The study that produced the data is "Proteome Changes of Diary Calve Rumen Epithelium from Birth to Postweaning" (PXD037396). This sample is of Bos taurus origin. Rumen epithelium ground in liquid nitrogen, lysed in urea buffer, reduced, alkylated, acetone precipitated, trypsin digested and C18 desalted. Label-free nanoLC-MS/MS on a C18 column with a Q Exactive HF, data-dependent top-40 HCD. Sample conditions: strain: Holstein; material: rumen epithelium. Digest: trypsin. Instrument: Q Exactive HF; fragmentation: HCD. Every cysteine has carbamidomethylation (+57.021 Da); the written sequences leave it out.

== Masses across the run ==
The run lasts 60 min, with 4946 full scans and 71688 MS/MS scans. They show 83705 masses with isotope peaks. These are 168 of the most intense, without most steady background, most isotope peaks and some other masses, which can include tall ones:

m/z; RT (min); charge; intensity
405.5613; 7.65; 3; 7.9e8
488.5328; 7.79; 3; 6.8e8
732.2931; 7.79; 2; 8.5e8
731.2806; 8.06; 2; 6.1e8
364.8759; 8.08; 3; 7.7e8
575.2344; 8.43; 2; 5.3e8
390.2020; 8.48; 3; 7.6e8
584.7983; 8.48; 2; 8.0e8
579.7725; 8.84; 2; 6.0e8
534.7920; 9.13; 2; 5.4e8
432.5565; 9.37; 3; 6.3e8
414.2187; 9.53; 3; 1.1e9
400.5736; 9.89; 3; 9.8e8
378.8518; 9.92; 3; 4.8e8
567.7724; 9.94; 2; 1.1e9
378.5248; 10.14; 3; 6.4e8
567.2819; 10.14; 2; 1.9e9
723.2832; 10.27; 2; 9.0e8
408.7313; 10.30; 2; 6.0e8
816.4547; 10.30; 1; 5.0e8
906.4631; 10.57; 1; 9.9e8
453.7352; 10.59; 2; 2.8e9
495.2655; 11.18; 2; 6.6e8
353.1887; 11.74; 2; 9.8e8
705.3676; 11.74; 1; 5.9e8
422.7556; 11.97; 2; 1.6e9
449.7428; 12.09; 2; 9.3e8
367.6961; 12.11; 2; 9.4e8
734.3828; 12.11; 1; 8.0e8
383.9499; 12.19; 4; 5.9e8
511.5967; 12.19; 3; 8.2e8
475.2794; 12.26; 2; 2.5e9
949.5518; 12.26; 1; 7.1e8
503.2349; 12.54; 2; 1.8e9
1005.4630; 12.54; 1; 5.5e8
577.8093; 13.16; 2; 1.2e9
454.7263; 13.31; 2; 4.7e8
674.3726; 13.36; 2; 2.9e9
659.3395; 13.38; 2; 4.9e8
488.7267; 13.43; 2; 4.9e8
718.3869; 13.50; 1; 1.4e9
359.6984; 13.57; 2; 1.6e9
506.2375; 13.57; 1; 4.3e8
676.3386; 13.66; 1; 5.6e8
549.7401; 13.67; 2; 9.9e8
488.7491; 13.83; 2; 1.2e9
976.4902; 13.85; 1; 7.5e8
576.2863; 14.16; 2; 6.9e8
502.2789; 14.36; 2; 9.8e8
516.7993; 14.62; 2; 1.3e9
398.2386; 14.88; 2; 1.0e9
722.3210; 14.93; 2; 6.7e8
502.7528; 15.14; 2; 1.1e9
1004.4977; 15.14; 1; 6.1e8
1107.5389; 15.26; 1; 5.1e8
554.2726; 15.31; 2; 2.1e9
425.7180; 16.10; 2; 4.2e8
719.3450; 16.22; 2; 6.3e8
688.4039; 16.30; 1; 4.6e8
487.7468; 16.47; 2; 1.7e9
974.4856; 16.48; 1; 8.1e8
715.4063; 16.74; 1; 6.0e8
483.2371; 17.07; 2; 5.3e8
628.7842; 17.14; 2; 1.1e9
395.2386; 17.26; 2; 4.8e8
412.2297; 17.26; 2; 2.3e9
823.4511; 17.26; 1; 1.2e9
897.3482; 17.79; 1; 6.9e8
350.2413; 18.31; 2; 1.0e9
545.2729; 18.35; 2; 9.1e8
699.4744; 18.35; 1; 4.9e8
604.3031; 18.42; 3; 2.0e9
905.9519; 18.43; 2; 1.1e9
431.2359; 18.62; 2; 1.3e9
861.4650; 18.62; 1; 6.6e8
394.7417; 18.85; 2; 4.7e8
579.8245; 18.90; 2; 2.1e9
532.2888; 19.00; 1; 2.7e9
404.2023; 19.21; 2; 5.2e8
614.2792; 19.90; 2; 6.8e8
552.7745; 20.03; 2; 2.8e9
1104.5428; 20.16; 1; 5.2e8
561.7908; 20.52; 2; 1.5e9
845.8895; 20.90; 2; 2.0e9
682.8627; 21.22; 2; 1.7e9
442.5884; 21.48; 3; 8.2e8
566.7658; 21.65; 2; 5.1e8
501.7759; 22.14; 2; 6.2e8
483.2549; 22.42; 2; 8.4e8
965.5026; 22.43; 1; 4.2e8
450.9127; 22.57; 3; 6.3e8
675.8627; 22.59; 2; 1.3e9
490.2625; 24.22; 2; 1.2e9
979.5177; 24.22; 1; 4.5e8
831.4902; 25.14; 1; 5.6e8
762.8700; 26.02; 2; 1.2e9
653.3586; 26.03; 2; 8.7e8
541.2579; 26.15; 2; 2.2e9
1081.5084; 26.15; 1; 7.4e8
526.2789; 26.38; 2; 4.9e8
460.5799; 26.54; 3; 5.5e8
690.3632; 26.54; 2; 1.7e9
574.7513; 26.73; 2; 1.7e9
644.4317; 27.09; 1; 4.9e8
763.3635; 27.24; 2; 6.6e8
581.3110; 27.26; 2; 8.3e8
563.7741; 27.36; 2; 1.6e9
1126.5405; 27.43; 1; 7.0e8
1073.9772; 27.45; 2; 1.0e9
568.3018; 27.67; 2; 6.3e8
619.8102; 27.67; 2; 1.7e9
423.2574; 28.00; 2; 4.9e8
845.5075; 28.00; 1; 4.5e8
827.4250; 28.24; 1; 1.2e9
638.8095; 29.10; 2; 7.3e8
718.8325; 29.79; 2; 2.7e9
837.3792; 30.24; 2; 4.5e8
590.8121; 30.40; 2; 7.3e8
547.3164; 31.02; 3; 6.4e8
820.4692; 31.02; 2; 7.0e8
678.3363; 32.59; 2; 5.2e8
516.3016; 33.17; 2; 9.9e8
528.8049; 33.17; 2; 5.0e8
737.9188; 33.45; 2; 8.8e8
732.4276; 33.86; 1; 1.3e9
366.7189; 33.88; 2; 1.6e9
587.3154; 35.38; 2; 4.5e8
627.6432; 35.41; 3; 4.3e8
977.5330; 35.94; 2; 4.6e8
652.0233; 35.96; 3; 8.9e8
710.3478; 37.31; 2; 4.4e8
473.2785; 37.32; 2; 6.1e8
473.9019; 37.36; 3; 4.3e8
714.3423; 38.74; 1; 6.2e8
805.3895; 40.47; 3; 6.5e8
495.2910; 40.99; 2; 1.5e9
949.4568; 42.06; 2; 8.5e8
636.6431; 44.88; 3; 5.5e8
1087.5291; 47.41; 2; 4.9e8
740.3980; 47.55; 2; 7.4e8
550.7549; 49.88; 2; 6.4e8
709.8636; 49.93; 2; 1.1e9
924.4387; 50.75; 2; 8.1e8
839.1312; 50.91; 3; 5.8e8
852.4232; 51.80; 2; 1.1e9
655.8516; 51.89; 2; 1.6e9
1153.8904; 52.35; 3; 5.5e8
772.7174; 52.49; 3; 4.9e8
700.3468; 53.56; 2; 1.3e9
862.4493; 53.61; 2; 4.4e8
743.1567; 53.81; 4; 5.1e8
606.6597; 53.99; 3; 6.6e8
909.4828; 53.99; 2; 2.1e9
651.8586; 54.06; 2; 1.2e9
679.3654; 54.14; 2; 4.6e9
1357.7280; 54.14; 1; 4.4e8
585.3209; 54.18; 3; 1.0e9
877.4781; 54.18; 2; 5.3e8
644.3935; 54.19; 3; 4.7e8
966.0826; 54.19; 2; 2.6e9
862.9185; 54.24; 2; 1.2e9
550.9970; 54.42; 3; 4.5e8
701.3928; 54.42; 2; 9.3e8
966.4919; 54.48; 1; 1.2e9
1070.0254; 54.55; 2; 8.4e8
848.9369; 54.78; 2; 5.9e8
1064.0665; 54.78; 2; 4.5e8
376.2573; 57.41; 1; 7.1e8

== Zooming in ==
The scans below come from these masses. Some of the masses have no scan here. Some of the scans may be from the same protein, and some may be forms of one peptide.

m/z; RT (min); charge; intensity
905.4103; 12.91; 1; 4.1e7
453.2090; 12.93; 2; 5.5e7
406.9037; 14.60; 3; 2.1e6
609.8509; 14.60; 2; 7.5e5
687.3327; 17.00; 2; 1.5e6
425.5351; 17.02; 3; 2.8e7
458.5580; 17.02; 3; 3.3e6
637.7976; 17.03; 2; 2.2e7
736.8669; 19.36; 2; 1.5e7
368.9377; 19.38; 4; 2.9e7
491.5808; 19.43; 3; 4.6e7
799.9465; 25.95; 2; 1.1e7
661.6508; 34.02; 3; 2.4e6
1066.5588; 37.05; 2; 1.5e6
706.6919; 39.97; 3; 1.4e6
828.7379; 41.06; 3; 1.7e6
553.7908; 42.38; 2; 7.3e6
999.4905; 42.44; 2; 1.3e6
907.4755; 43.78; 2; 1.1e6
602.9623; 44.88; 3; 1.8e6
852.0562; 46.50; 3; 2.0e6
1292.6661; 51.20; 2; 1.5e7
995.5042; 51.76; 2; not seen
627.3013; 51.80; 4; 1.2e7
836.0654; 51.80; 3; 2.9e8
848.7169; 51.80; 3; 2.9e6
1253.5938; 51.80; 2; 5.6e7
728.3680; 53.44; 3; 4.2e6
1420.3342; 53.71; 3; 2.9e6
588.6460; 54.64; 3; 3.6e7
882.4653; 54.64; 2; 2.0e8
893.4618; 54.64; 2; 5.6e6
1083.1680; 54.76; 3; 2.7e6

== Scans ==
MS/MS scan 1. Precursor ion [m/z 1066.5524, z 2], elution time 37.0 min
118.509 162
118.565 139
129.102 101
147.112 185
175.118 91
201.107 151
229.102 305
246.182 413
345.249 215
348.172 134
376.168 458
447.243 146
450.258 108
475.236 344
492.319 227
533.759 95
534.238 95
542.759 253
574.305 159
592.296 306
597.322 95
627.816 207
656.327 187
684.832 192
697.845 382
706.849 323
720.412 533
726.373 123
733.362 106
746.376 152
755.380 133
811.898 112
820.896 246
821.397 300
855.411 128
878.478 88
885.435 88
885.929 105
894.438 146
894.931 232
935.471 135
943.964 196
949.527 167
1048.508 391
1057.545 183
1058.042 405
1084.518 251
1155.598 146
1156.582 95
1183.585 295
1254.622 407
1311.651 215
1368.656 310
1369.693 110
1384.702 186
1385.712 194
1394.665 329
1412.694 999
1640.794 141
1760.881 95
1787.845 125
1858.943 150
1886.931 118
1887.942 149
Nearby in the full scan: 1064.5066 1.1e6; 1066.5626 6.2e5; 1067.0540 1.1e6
Candidate peptides: {"RGHVFEETQVAGTPMFVVK": "99%"}
Source protein: Elongation factor 2 (EEF2, Q3SYU2)
Matched peaks: y1-H2O+ (129.102), y1+ (147.112), internal-PM-CO (201.107), internal-PM (229.102), y2+ (246.182), y3+ (345.249), internal-PMF (376.168), b4+ (450.258), internal-PMFV (475.236), y4+ (492.319), b9-H2O++ (533.759), b9++ (542.759), internal-PMFVV (574.305), b10++ (592.296), b5+ (597.322), b11++ (627.816), b12++ (656.327), b13-H2O++ (697.845), b13++ (706.849), y6+ (720.412), b6+ (726.373), b14-H2O++ (746.376), b14++ (755.380), b15-H2O++ (811.898), b15++ (820.896), b15++ M+1 (821.397), b7+ (855.411), y8+ (878.478), b16-H2O++ (885.435), b16-NH3++ (885.929), b16++ (894.438), b17++ (943.964), y9+ (949.527), p-H2O++ (1057.545), p-NH3++ (1058.042), b9+ (1084.518), a10+ (1155.598), b10+ (1183.585), b11+ (1254.622), b12+ (1311.651), a13+ (1384.702), a13+ M+1 (1385.712), b13-H2O+ (1394.665), b13+ (1412.694), b15+ (1640.794), b16+ (1787.845), b17+ (1886.931), b17+ M+1 (1887.942)

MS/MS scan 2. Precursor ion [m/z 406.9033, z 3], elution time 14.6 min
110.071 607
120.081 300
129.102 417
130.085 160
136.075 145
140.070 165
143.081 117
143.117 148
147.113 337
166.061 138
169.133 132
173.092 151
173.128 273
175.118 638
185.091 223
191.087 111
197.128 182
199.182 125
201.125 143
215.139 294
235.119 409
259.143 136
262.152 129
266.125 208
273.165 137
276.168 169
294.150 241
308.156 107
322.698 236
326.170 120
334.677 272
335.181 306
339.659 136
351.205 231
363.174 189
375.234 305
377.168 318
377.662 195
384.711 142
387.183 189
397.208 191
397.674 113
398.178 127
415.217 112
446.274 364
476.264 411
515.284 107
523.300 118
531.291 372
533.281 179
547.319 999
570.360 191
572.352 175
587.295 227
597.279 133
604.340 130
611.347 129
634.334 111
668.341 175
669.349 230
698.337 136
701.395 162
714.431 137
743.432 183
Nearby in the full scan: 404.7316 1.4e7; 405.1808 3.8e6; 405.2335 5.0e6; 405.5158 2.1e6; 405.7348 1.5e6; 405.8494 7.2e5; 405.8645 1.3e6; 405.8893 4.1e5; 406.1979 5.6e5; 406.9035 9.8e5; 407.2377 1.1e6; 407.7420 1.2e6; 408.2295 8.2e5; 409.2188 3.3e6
Candidate peptides: {"LPHQPVTAVTR": "99%"}
Source protein: Smoothelin-like protein 2 (SMTNL2, Q2KI85)
Matched peaks: H immonium (110.071), y1+ (175.118), y2-NH3+ (259.143), y2+ (276.168), y3+ (375.234), y4+ (446.274), b4+ (476.264), y5+ (547.319), y7+ (743.432)

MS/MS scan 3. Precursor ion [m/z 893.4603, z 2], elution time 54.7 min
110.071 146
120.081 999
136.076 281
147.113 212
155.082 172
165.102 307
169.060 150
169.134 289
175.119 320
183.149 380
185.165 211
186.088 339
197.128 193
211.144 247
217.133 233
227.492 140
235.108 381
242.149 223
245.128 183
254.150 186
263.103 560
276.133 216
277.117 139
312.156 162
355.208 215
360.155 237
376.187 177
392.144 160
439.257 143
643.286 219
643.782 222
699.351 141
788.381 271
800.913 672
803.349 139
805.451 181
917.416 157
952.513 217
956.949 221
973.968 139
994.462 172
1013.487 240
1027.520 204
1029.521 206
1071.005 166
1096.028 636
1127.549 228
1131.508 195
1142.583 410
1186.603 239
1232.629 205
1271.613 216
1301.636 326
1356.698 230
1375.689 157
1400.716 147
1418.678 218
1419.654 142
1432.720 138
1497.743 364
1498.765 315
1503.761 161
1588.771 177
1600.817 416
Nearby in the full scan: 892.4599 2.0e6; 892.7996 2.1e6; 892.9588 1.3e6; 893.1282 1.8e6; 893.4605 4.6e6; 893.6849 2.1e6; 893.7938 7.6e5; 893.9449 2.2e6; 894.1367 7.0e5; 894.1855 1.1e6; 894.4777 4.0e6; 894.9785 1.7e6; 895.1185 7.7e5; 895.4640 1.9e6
Candidate peptides: {"GQPFDVLLIATEEGFK + a sodium ion in place of a proton (+21.982 Da) (site open)": "40%", "another sequence or form": "60%"}
Source protein: Galectin (LGALS7, A0A3Q1MTP5), if the peptide is right
Matched peaks: F immonium (120.081), y1+ (147.113), b2-NH3+ (169.060), b2+ (186.088), internal-PFD (360.155), y14++ (800.913), y7+ (803.349), y9+ (1029.521), y12+ (1356.698), b13-NH3+ (1418.678), y13+ (1503.761), y14+ (1600.817)

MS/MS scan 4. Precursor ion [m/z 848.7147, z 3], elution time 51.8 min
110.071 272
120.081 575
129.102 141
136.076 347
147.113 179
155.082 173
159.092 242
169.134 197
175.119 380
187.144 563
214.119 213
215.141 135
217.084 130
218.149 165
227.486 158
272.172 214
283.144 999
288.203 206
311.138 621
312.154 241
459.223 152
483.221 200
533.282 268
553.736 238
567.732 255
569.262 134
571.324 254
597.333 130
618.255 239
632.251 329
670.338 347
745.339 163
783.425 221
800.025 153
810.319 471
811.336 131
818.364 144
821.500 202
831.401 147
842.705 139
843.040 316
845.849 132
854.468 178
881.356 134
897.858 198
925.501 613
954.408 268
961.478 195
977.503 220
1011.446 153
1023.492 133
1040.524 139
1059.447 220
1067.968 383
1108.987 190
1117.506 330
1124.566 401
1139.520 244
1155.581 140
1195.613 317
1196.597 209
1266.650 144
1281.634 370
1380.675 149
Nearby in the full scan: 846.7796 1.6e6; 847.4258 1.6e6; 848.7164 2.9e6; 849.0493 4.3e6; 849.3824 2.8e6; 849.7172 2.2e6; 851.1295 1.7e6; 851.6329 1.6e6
Candidate peptides: {"FYVNLLCGEEPGSDAALHFNPR with a calcium ion in place of two protons (+37.947 Da); the site is not settled": "90%"}
Source protein: Galectin (LGALS7, A0A3Q1MTP5)
Matched peaks: H immonium (110.071), F immonium (120.081), Y immonium (136.076), internal-PG (155.082), y1+ (175.119), internal-VN (214.119), y2+ (272.172), a2+ (283.144), b2+ (311.138), y4+ (533.282), y5+ (670.338), y20+++ (745.339), y6+ (783.425), p-H2O+++ (842.705), p-NH3+++ (843.040), y7+ (854.468), y16++ (897.858), y8+ (925.501), y17++ (954.408), y9-NH3+ (1023.492), y9+ (1040.524), y19-NH3++ (1059.447), y19++ (1067.968), y20-NH3++ (1108.987), y20++ (1117.506), y12+ (1281.634)

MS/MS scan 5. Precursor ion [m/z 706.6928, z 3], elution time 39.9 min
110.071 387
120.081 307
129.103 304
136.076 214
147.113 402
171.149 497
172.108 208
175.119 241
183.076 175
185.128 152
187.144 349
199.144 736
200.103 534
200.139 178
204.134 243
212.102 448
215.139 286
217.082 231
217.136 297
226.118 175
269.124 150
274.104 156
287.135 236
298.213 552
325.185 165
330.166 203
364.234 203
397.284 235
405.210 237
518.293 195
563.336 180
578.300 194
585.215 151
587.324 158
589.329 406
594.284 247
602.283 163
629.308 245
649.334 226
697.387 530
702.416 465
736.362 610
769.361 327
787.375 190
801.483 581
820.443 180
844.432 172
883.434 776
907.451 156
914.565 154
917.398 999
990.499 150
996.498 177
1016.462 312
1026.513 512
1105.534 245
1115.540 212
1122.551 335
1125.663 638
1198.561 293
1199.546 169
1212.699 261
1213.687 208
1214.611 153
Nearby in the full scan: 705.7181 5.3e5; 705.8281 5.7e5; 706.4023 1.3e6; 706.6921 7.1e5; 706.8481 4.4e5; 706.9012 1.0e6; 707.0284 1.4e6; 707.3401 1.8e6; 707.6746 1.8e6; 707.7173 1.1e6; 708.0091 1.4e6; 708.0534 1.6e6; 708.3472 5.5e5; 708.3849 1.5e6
Candidate peptides: {"LIHVAGNDSTNIFSACASIK": "90%"}
Source protein: Ataxin-10 (ATXN10, Q2TBW0)
Matched peaks: H immonium (110.071), F immonium (120.081), y1-H2O+ (129.103), y1+ (147.113), b3+ (364.234), y5+ (578.300), y6+ (649.334), y7+ (736.362), b8+ (820.443), y8+ (883.434), b9+ (907.451), b10-H2O+ (990.499), b11-NH3+ (1105.534), b11+ (1122.551)

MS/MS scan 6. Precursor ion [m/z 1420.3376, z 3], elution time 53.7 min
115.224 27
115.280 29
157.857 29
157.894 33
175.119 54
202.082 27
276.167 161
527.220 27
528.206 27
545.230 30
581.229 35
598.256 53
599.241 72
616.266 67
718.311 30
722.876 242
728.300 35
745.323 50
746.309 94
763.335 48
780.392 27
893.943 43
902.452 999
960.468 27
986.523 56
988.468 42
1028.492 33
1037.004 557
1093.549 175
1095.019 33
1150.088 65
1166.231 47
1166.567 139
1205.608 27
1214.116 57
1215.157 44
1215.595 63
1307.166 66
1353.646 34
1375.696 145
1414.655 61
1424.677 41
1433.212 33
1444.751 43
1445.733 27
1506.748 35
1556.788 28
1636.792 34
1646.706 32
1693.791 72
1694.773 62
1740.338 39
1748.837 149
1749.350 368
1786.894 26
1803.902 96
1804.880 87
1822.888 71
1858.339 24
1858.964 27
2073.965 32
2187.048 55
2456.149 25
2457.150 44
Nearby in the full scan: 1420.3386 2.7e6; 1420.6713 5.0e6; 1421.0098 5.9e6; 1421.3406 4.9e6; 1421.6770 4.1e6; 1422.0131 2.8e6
Candidate peptides: {"SNTGGQAFPQCVFDHWQILPGDPFDNTSRPSQVVAETR": "99%"}
Source protein: Elongation factor 2 (EEF2, Q3SYU2)
Matched peaks: y1+ (175.119), b2+ (202.082), y2+ (276.167), b6-H2O+ (527.220), b6-NH3+ (528.206), b6+ (545.230), b7-H2O+ (598.256), b7-NH3+ (599.241), b7+ (616.266), y13++ (722.876), b8-H2O+ (745.323), b8-NH3+ (746.309), b8+ (763.335), y14++ (780.392), y16-NH3++ (893.943), y16++ (902.452), y9+ (986.523), y18++ (988.468), y19-NH3++ (1028.492), y19++ (1037.004), y20++ (1093.549), y21++ (1150.088), y22-NH3++ (1205.608), y22++ (1214.116), y23++ (1307.166), y24++ (1375.696), p-NH3+++ (1414.655), y25-NH3++ (1424.677), y25++ (1433.212), y13+ (1444.751), y26++ (1506.748), b15+ (1646.706), y30-NH3++ (1740.338), y30++ (1748.837), y30++ M+1 (1749.350), y16-NH3+ (1786.894), y16+ (1803.902)

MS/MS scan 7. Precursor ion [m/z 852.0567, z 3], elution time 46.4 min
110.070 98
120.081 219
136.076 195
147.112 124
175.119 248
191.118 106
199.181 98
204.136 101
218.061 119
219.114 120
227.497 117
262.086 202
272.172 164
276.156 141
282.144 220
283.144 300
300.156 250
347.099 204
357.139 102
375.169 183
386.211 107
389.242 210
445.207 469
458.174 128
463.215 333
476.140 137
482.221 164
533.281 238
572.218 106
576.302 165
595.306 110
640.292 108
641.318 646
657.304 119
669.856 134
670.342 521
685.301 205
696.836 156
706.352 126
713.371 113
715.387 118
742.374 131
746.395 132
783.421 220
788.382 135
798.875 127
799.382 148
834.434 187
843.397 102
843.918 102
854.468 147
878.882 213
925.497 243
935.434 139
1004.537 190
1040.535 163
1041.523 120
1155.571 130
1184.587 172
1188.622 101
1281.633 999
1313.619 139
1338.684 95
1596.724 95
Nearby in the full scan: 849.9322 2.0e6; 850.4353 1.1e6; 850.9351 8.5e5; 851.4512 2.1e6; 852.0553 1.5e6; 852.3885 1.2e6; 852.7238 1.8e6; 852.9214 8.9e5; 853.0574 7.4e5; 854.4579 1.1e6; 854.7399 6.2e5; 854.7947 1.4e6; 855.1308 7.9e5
Candidate peptides: {"FYM[+15.9949]NLLCGEEPGSDAALHFNPR": "99%"}
Source protein: a variant or close relative of Galectin (LGALS7, A0A3Q1MTP5)
Matched peaks: H immonium (110.070), F immonium (120.081), Y immonium (136.076), y1+ (175.119), internal-CG (218.061), internal-M[+15.9949]N (262.086), y2+ (272.172), a2+ (283.144), internal-CGE (347.099), internal-PGSD (357.139), internal-M[+15.9949]NL (375.169), y3+ (386.211), b3+ (458.174), y4+ (533.281), b4+ (572.218), y12++ (641.318), a5+ (657.304), y5+ (670.342), b5+ (685.301), y13-H2O++ (696.836), y6+ (783.421), y15++ (798.875), y15++ M+1 (799.382), y7+ (854.468), y16++ (878.882), y8+ (925.497), y17++ (935.434), y9+ (1040.535), y11+ (1184.587), y12+ (1281.633), y15+ (1596.724)

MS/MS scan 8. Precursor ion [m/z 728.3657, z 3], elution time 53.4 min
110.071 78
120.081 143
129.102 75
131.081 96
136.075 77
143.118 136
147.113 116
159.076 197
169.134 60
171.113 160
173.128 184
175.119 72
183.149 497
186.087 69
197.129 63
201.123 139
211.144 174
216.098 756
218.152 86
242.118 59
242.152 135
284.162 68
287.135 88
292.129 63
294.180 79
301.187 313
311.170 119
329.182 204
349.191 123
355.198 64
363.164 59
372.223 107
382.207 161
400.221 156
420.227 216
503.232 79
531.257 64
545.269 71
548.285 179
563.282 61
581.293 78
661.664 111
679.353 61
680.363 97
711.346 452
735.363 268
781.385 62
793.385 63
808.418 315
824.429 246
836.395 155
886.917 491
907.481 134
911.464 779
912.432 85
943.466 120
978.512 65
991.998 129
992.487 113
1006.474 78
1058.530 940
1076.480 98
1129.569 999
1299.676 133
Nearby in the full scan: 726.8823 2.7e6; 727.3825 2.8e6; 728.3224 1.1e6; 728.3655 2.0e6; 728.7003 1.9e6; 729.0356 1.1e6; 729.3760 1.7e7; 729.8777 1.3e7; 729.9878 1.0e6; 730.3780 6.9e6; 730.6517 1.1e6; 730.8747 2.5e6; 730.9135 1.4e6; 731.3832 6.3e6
Candidate peptides: {"LSPITSDPTEAAAVGAVEASFK with a sodium ion in place of a proton (+21.982 Da) (unlocalised)": "90%"}
Source protein: Pyruvate kinase (PKM2, Q3ZC87)
Matched peaks: F immonium (120.081), y1-H2O+ (129.102), y1+ (147.113), a2+ (173.128), b2+ (201.123), internal-AAV (242.152), y2+ (294.180), y5-H2O+ (563.282), y5+ (581.293), y20+++ (661.664), y6+ (680.363), y15++ (735.363), y8+ (808.418), y17++ (836.395), y18++ (886.917), y9+ (907.481), y19++ (943.466), y10+ (978.512), y20++ (991.998)

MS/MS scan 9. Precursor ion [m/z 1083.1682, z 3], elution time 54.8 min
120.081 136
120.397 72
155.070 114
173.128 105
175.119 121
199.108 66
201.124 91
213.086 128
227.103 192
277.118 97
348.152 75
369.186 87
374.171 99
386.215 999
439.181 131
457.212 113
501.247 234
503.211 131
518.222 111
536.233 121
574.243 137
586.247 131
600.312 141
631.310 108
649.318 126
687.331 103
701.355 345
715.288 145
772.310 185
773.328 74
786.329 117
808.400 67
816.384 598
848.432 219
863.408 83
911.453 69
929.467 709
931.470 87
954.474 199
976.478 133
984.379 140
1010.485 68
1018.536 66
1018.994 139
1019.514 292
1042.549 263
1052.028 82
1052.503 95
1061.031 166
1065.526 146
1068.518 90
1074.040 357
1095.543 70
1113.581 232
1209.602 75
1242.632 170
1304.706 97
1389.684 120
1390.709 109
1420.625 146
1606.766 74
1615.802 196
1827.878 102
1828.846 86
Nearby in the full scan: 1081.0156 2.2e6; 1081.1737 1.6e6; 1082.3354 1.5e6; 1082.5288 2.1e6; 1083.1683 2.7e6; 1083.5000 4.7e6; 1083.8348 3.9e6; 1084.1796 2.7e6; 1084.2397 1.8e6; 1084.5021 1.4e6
Candidate peptides: {"SLGYDLPMVEEGEPDPEFEAILDTVDPNR": "99%"}
Source protein: Spectrin alpha chain, non-erythrocytic 1 (SPTAN1, E1BFB0)
Matched peaks: F immonium (120.081), a2+ (173.128), y1+ (175.119), internal-EP-CO (199.108), b2+ (201.124), internal-PD (213.086), internal-EP (227.103), internal-EF (277.118), internal-FEA (348.152), y3-NH3+ (369.186), internal-PEF (374.171), y3+ (386.215), internal-EPDP (439.181), internal-DLPM (457.212), y4+ (501.247), internal-PEFE (503.211), b5-H2O+ (518.222), b5+ (536.233), internal-PDPEF (586.247), y5+ (600.312), b6-H2O+ (631.310), b6+ (649.318), internal-PEFEAI (687.331), y6+ (701.355), internal-PDPEFE (715.288), y14++ (808.400), y7+ (816.384), y8-H2O+ (911.453), y8+ (929.467), b9+ (976.478), y9+ (1042.549), y10+ (1113.581), y11+ (1242.632), y12+ (1389.684), b13+ (1420.625), y14+ (1615.802), y16+ (1827.878)

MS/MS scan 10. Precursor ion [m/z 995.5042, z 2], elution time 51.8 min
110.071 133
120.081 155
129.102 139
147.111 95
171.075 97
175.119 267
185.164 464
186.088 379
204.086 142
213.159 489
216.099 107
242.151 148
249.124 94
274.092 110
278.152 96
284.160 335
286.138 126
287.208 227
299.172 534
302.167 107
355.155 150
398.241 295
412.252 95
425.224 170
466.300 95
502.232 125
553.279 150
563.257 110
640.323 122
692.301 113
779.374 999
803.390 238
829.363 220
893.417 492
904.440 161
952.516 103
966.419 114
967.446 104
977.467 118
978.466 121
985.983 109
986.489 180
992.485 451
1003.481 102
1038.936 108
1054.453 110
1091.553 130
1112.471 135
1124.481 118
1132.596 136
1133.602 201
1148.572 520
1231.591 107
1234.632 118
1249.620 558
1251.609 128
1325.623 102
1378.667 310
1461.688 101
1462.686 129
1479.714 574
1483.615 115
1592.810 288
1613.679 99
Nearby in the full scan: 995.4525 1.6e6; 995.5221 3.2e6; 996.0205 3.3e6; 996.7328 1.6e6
Candidate peptides: unknown
Several fragments fit a peptide of similar m/z: STLMNTLFNTTFETEEASHHEECVR (3+), giving y1+ (175.119), y4+ (563.257), y5+ (692.301), y6+ (829.363), y7+ (966.419), y12+ (1483.615)

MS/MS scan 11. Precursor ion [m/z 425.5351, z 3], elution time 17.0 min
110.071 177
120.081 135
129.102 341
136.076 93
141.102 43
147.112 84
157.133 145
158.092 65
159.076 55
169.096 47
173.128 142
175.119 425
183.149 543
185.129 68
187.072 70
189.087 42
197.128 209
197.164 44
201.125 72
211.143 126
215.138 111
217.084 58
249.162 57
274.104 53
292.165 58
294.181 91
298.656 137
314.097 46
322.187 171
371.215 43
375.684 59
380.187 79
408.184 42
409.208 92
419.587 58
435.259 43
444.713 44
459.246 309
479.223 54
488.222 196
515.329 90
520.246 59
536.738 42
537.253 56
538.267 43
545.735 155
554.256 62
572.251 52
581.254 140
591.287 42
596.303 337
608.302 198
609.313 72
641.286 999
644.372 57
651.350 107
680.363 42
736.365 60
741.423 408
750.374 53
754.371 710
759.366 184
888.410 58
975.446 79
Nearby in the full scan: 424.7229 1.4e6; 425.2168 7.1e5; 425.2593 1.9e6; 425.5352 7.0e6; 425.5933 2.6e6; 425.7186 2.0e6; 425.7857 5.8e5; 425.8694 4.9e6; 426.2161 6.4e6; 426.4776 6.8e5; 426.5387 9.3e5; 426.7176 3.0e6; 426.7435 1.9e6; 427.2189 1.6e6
Candidate peptides: {"IADSEYHHFR": "99%"}
Source protein: Galectin (LGALS7, A0A3Q1MTP5)
Matched peaks: H immonium (110.071), F immonium (120.081), Y immonium (136.076), a2+ (157.133), y1-NH3+ (158.092), y1+ (175.119), b2+ (185.129), internal-ADS (274.104), y4++ (298.656), y2+ (322.187), y5++ (380.187), y6++ (444.713), y3+ (459.246), y7-H2O++ (479.223), y7++ (488.222), y8-H2O++ (536.738), y8++ (545.735), y9-H2O++ (572.251), y9++ (581.254), y4+ (596.303), y5+ (759.366), y6+ (888.410), y7+ (975.446)

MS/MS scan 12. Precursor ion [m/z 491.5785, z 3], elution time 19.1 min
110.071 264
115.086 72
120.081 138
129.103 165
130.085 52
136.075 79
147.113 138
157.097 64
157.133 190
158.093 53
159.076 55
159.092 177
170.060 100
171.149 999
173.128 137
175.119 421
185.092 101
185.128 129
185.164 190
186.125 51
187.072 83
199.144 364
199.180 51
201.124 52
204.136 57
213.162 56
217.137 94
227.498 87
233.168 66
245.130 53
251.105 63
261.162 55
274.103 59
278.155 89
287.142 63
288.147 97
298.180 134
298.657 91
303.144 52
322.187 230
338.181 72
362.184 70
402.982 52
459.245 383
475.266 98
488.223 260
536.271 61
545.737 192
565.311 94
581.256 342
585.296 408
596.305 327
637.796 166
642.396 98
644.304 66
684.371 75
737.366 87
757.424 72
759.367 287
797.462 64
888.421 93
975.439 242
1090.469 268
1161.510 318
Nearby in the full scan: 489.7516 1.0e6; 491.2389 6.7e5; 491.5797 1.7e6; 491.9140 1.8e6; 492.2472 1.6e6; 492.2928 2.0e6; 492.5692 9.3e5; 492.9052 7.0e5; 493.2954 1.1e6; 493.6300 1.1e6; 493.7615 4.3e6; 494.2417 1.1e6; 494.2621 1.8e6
Compared with scan 11, this peptide measures about 198.13 Da heavier. Shared peaks include scan 11's y3+, y4+, y4++, y5+, y7+, y7++, y8++ and y9++.
Candidate peptides: {"VVIADSEYHHFR": "99%"}
Source protein: a variant or close relative of Galectin (LGALS7, A0A3Q1MTP5)
Matched peaks: H immonium (110.071), F immonium (120.081), Y immonium (136.075), internal-IA-CO (157.133), y1-NH3+ (158.093), internal-AD-CO (159.076), a2+ (171.149), y1+ (175.119), internal-IA (185.128), internal-AD (187.072), b2+ (199.144), internal-ADS (274.103), y4++ (298.657), y2+ (322.187), y3+ (459.245), y7++ (488.223), y8++ (545.737), y9++ (581.256), y4+ (596.305), y10++ (637.796), y5+ (759.367), y7+ (975.439), y8+ (1090.469), y9+ (1161.510)

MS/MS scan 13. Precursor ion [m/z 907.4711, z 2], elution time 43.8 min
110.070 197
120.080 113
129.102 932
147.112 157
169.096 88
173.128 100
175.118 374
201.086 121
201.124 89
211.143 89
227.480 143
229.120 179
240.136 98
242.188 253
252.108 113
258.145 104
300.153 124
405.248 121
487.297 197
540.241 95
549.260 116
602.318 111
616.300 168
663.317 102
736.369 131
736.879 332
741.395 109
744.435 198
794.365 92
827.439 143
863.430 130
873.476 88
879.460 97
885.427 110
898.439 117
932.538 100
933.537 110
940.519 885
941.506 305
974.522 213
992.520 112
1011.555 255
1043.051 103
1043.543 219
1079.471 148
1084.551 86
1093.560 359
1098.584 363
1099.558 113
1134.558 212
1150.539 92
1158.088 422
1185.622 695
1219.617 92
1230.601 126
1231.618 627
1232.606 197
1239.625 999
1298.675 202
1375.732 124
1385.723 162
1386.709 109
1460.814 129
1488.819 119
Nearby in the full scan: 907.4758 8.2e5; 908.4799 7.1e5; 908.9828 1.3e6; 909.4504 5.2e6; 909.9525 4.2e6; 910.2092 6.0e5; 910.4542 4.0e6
Candidate peptides: {"LDAESLSSAPQLDQALR": "99%"}
Source protein: Epithelial splicing regulatory protein 1 (ESRP1, F1MVN3)
Matched peaks: y1+ (175.118), a2+ (201.124), b2+ (229.120), b3+ (300.153), y4+ (487.297), y5+ (602.318), y8+ (940.519), y9+ (1011.555), y10+ (1098.584), y11+ (1185.622), y13+ (1385.723)

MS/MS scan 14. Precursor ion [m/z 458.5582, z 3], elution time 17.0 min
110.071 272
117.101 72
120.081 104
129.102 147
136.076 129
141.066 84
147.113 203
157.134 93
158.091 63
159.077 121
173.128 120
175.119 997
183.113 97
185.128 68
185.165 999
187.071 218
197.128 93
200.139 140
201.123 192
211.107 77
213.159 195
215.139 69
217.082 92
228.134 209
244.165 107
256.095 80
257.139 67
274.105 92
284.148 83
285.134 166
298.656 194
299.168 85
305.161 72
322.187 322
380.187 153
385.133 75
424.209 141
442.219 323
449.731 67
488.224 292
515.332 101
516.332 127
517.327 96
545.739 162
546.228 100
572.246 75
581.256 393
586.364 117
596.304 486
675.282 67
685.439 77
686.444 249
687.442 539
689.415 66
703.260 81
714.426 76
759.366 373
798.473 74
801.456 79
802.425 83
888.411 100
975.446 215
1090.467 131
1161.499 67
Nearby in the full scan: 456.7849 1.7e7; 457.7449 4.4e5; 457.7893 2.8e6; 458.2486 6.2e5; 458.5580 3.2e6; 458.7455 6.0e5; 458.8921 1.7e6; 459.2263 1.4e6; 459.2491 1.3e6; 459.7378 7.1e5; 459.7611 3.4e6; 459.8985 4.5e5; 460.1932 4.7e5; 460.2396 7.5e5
Relative to scan 12, this peptide measures about 99.06 Da lighter. Recurring here: scan 12's y4++, y5+, y7+, y7++, y8+, y8++, y9+ and y9++.
Candidate peptides: {"VIADSEYHHFR": "99%"}
Source protein: Galectin (LGALS7, A0A3Q1MTP5)
Matched peaks: H immonium (110.071), F immonium (120.081), Y immonium (136.076), internal-IA-CO (157.134), y1-NH3+ (158.091), internal-AD-CO (159.077), y1+ (175.119), internal-IA (185.128), a2+ (185.165), internal-AD (187.071), b2+ (213.159), internal-SE (217.082), internal-ADS-H2O (256.095), internal-HF-CO (257.139), internal-ADS (274.105), internal-HF (285.134), y4++ (298.656), y2-NH3+ (305.161), y2+ (322.187), y5++ (380.187), y3-NH3+ (442.219), y7++ (488.224), y8++ (545.739), y9-H2O++ (572.246), y9++ (581.256), y4+ (596.304), y5+ (759.366), y6+ (888.411), y7+ (975.446), y8+ (1090.467), y9+ (1161.499)

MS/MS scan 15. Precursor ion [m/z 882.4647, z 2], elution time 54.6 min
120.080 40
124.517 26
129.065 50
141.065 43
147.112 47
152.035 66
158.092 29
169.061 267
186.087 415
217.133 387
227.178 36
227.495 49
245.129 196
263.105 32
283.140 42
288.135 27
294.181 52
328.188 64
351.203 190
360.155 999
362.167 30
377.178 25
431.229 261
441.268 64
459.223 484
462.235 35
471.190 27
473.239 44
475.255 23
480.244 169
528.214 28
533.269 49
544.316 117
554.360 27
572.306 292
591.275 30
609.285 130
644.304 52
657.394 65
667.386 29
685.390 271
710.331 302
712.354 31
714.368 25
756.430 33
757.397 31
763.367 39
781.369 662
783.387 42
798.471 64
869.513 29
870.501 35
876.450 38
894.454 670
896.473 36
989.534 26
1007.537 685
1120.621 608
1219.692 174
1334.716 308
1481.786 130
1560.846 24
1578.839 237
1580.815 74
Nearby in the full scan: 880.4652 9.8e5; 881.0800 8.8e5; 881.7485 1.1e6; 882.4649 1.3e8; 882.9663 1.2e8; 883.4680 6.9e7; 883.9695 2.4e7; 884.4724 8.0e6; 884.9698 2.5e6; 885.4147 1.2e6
Candidate peptides: {"GQPFDVLLIATEEGFK": "99%"}
Source protein: Galectin (LGALS7, A0A3Q1MTP5)
Matched peaks: F immonium (120.080), y1+ (147.112), a2+ (158.092), b2-NH3+ (169.061), b2+ (186.087), internal-PF-CO (217.133), internal-PF (245.129), b3+ (283.140), y2+ (294.181), internal-DVL (328.188), y3+ (351.203), internal-PFD (360.155), internal-DVLL (441.268), internal-PFDV (459.223), y4-H2O+ (462.235), internal-FDVL (475.255), y4+ (480.244), b5-NH3+ (528.214), internal-PFDVL (572.306), y5-H2O+ (591.275), y5+ (609.285), b6+ (644.304), internal-PFDVLL (685.390), y6+ (710.331), y7-H2O+ (763.367), y7+ (781.369), y8-H2O+ (876.450), y8+ (894.454), y9-H2O+ (989.534), y9+ (1007.537), y10+ (1120.621), y11+ (1219.692), y12+ (1334.716), y13+ (1481.786), y14+ (1578.839)

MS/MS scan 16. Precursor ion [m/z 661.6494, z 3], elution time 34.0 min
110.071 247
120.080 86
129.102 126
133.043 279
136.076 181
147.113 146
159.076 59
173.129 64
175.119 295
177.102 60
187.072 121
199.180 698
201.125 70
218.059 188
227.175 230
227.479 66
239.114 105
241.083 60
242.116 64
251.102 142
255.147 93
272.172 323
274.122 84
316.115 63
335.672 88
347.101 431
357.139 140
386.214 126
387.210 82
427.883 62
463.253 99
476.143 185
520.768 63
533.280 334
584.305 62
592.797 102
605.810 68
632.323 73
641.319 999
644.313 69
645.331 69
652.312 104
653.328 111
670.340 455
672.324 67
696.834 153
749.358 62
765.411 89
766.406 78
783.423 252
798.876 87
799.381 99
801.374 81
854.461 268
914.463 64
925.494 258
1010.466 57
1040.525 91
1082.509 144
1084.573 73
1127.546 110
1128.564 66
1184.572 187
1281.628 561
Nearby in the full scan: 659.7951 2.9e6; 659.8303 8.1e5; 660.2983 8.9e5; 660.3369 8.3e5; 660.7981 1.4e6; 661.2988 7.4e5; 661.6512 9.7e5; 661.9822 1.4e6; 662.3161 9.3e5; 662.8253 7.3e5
Against scan 4, the neutral mass is about 561.20 Da lighter. Shared peaks include scan 4's y2+, y4+, y5+, y6+, y7+, y8+, y9+ and y12+.
Candidate peptides: {"LLCGEEPGSDAALHFNPR": "99%"}
Source protein: Galectin (LGALS7, A0A3Q1MTP5)
Matched peaks: H immonium (110.071), F immonium (120.080), C(cam) immonium (133.043), internal-GE-CO (159.076), y1+ (175.119), internal-GE (187.072), a2+ (199.180), internal-CG (218.059), b2+ (227.175), y2-NH3+ (255.147), y2+ (272.172), internal-LC (274.122), internal-GEE (316.115), y5++ (335.672), internal-CGE (347.101), internal-PGSD (357.139), y3+ (386.214), b3+ (387.210), y8++ (463.253), internal-CGEE (476.143), y9++ (520.768), y4+ (533.280), y11++ (592.797), y12-H2O++ (632.323), y12++ (641.319), y5+ (670.340), y13-H2O++ (696.834), y6-NH3+ (766.406), y6+ (783.423), y15++ (798.876), y15++ M+1 (799.381), y7+ (854.461), y8+ (925.494), y9+ (1040.525), y10+ (1127.546), y11+ (1184.572), y12+ (1281.628)

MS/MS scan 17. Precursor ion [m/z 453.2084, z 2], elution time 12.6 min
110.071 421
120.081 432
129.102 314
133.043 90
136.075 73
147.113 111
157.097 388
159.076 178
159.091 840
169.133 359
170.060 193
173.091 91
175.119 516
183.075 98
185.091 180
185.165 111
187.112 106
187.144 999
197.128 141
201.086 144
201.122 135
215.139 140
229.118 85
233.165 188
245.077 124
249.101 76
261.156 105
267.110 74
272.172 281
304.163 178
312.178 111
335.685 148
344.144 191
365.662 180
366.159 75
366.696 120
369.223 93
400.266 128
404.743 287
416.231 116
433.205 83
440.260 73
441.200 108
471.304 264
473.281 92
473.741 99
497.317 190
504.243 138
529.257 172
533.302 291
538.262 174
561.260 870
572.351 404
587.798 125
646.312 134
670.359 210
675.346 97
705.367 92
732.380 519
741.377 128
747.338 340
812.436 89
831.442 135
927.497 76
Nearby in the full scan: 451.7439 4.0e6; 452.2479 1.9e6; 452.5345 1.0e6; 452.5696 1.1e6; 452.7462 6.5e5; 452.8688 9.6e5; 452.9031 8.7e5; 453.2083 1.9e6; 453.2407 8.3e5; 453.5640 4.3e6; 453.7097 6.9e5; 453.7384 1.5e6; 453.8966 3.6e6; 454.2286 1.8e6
Candidate peptides: {"GTWGAEER": "99%"}
Source protein: Galectin (LGALS7, A0A3Q1MTP5)
Matched peaks: b2+ (159.076), W immonium (159.091), y1+ (175.119), y2+ (304.163), y6-NH3++ (365.662), y3+ (433.205), y4+ (504.243), y5+ (561.260), y6+ (747.338)
Probably co-isolated: SPVEDVCTAKPR (3+), giving b2+ (185.091), y2+ (272.172), y3+ (400.266), y4+ (471.304), y5+ (572.351), y6+ (732.380)

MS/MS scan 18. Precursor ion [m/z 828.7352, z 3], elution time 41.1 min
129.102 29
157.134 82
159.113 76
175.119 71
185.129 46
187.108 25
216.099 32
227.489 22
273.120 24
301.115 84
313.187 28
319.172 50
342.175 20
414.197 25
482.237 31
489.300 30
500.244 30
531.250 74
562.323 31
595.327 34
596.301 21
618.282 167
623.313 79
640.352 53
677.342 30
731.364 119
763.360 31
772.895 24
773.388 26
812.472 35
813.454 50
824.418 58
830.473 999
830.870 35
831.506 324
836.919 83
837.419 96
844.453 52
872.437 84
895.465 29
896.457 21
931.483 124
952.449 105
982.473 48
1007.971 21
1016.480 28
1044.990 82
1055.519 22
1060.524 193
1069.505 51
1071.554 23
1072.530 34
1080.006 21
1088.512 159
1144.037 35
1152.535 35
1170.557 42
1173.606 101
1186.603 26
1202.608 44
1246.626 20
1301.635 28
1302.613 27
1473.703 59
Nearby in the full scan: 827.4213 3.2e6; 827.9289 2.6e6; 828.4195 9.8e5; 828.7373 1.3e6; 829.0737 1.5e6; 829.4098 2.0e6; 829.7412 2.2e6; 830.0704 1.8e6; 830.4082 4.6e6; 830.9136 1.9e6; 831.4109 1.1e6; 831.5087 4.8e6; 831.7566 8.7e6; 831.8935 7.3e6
Candidate peptides: {"LKDLNSQADSLM[+15.9949]T[-18.0106]SSAFDTSQVK": "10%", "LKDLNSQAD[-18.0106]SLM[+15.9949]TSSAFDTSQVK": "5%", "LKD[-18.0106]LNSQADSLM[+15.9949]TSSAFDTSQVK": "5%", "another sequence or form": "80%"}
The doubt is over which residue is modified.
Source protein: Spectrin alpha chain, non-erythrocytic 1 (SPTAN1, E1BFB0), if the peptide is right
Matched peaks (best match): y1-H2O+ (129.102), y5+ (562.323), y6+ (677.342), y7+ (824.418), y8+ (895.465), y9+ (982.473), y19++ (1007.971), b10-NH3+ (1055.519), y10+ (1069.505), b10+ (1072.530), y11+ (1152.535)

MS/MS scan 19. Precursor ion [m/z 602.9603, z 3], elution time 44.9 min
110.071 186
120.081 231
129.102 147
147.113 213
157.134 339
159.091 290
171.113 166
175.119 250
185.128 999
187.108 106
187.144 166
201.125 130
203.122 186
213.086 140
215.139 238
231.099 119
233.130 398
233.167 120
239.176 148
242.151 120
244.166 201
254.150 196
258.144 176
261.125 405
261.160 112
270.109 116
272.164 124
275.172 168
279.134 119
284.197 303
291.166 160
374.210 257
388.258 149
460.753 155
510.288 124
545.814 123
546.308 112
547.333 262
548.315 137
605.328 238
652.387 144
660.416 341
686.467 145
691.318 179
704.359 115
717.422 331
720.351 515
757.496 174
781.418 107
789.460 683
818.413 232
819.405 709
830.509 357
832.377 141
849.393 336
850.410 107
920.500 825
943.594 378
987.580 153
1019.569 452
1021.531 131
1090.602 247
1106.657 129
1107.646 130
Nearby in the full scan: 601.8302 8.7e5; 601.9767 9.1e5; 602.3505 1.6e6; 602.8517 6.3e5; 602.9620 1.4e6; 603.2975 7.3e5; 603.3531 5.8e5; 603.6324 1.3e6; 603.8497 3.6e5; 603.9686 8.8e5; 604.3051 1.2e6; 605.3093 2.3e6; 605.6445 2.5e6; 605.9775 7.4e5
Candidate peptides: {"GPDFLVTEVEN[+0.9840]GGSLGSK": "80%", "another sequence or form": "20%"}
Source protein: Pyruvate kinase (PKM2, Q3ZC87), if the peptide is right
Matched peaks: F immonium (120.081), y1-H2O+ (129.102), y1+ (147.113), b3+ (270.109), y3+ (291.166), y7+ (605.328), y8+ (720.351), y9+ (849.393)

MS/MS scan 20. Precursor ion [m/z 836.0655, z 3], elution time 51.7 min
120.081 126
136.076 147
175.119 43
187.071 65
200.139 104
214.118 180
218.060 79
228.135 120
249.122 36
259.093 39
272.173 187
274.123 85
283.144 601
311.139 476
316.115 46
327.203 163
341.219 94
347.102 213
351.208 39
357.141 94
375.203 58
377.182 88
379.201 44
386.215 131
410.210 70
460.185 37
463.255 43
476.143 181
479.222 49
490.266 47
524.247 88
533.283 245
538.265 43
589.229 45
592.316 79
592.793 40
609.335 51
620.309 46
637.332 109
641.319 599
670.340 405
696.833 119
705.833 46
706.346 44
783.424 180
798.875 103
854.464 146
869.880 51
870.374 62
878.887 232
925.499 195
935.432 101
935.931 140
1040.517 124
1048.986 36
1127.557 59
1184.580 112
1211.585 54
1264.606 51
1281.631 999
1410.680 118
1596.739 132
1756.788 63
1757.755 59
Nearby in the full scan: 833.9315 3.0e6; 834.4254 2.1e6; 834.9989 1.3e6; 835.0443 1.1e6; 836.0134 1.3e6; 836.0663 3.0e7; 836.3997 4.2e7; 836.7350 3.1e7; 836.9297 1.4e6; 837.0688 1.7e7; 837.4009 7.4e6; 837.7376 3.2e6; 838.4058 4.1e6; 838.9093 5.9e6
Compared with scan 4, this peptide measures about 37.95 Da lighter. The peaks in common include scan 4's y2+, y4+, y5+, y6+, y7+, y8+, y9+ and y12+. Moved by the same mass, divided by the ion's charge: scan 4's y16++ to 878.887, y17++ to 935.432, y19++ to 1048.986.
Candidate peptides: {"FYVNLLCGEEPGSDAALHFNPR": "99%"}
Source protein: Galectin (LGALS7, A0A3Q1MTP5)
Matched peaks: F immonium (120.081), Y immonium (136.076), y1+ (175.119), internal-GE (187.071), internal-NL-CO (200.139), internal-VN (214.118), internal-CG (218.060), internal-NL (228.135), internal-EE (259.093), y2+ (272.173), internal-LC (274.123), a2+ (283.144), b2+ (311.139), internal-GEE (316.115), internal-VNL (327.203), internal-NLL (341.219), internal-CGE (347.102), internal-PGSD (357.141), internal-YVN (377.182), y3+ (386.215), b3+ (410.210), internal-LCGE (460.185), y8++ (463.255), internal-CGEE (476.143), internal-YVNL (490.266), b4+ (524.247), y4+ (533.283), y11++ (592.793), a5+ (609.335), b5-NH3+ (620.309), b5+ (637.332), y12++ (641.319), y5+ (670.340), y13-H2O++ (696.833), y13++ (705.833), y6+ (783.424), y15++ (798.875), y7+ (854.464), y16-H2O++ (869.880), y16-NH3++ (870.374), y16++ (878.887), y8+ (925.499), y17++ (935.432), y17++ M+1 (935.931), y9+ (1040.517), y19++ (1048.986), y10+ (1127.557), y11+ (1184.580), y12-NH3+ (1264.606), y12+ (1281.631), y13+ (1410.680), y15+ (1596.739), y16+ (1756.788)

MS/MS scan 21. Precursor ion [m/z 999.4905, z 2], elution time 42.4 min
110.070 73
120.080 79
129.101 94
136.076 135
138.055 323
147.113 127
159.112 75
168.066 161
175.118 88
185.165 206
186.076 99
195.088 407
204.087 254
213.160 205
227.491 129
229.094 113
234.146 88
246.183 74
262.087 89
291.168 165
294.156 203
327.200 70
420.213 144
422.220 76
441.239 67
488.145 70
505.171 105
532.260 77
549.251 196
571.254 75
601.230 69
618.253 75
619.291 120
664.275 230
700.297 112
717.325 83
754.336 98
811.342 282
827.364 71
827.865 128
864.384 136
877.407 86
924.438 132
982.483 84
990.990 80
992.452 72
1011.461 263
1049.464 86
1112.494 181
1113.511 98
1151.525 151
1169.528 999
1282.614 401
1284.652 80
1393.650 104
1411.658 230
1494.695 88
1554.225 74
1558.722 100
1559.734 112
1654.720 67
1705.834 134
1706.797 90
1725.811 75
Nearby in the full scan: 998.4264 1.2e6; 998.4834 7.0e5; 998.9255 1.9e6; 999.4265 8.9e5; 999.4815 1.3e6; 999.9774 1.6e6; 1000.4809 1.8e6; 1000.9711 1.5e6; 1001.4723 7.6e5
Candidate peptides: {"GHVFEETQVAGTPMFVVK with a sodium ion in place of a proton (+21.982 Da); the site is not settled": "40%", "another sequence or form": "60%"}
Source protein: Elongation factor 2 (EEF2, Q3SYU2), if the peptide is right
Matched peaks: H immonium (110.070), F immonium (120.080), y1-H2O+ (129.101), y1+ (147.113), b2+ (195.088), y2+ (246.183), b3+ (294.156), b15++ (827.364), b15++ M+1 (827.865), p-NH3++ (990.990), b9+ (1049.464)

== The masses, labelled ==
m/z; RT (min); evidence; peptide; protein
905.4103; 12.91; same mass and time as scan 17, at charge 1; GTWGAEER; LGALS7
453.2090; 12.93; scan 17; GTWGAEER; LGALS7
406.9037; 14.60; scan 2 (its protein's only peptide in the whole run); LPHQPVTAVTR; SMTNL2 (rests on one peptide)
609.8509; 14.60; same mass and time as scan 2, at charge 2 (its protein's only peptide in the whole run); LPHQPVTAVTR; SMTNL2 (rests on one peptide)
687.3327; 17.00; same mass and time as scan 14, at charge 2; VIADSEYHHFR; LGALS7
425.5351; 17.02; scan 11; IADSEYHHFR; LGALS7
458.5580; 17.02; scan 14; VIADSEYHHFR; LGALS7
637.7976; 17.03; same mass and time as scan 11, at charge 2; IADSEYHHFR; LGALS7
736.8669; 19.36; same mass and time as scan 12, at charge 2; VVIADSEYHHFR; a variant or close relative of LGALS7
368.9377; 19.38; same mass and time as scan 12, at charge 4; VVIADSEYHHFR; a variant or close relative of LGALS7
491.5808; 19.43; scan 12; VVIADSEYHHFR; a variant or close relative of LGALS7
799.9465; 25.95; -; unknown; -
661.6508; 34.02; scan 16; LLCGEEPGSDAALHFNPR; LGALS7
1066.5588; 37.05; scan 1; RGHVFEETQVAGTPMFVVK; EEF2
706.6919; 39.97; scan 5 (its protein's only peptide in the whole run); LIHVAGNDSTNIFSACASIK; ATXN10 (rests on one peptide)
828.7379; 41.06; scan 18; LKDLNSQADSLM[+15.9949]T[-18.0106]SSAFDTSQVK (only a guess); SPTAN1, if the peptide is right
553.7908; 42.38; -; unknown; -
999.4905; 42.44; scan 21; GHVFEETQVAGTPMFVVK, carrying a sodium ion in place of a proton (+21.982 Da) at an undetermined site (only a guess); EEF2, if the peptide is right
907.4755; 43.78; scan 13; LDAESLSSAPQLDQALR; ESRP1
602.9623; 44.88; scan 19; GPDFLVTEVEN[+0.9840]GGSLGSK (uncertain); PKM2, if the peptide is right
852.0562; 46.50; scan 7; FYM[+15.9949]NLLCGEEPGSDAALHFNPR; a variant or close relative of LGALS7
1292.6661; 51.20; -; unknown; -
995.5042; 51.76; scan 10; unknown; -
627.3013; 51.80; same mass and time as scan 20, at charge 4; FYVNLLCGEEPGSDAALHFNPR; LGALS7
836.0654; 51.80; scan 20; FYVNLLCGEEPGSDAALHFNPR; LGALS7
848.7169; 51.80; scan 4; FYVNLLCGEEPGSDAALHFNPR, carrying a calcium ion in place of two protons (+37.947 Da) at an undetermined site; LGALS7
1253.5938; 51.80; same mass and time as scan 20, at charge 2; FYVNLLCGEEPGSDAALHFNPR; LGALS7
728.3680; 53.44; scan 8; LSPITSDPTEAAAVGAVEASFK with a sodium ion in place of a proton (+21.982 Da); the site is not settled; PKM2
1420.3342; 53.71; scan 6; SNTGGQAFPQCVFDHWQILPGDPFDNTSRPSQVVAETR; EEF2
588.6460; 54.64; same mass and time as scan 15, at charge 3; GQPFDVLLIATEEGFK; LGALS7
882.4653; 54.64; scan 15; GQPFDVLLIATEEGFK; LGALS7
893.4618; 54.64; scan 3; GQPFDVLLIATEEGFK and a sodium ion in place of a proton (+21.982 Da), position not fixed by the fragments (only a guess); LGALS7, if the peptide is right
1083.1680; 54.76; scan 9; SLGYDLPMVEEGEPDPEFEAILDTVDPNR; SPTAN1

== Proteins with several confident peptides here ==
- Scans 1 and 6: 2 peptides of Elongation factor 2 (EEF2, Q3SYU2). These scans cover residues 767-785 and 802-839 of its 858 residues. Scan 21 may belong here too.
- Scans 4, 7, 11, 12, 14, 15, 16, 17 and 20: 8 peptides of Galectin (LGALS7, A0A3Q1MTP5) or of its close relatives. Scan 3 may belong here too.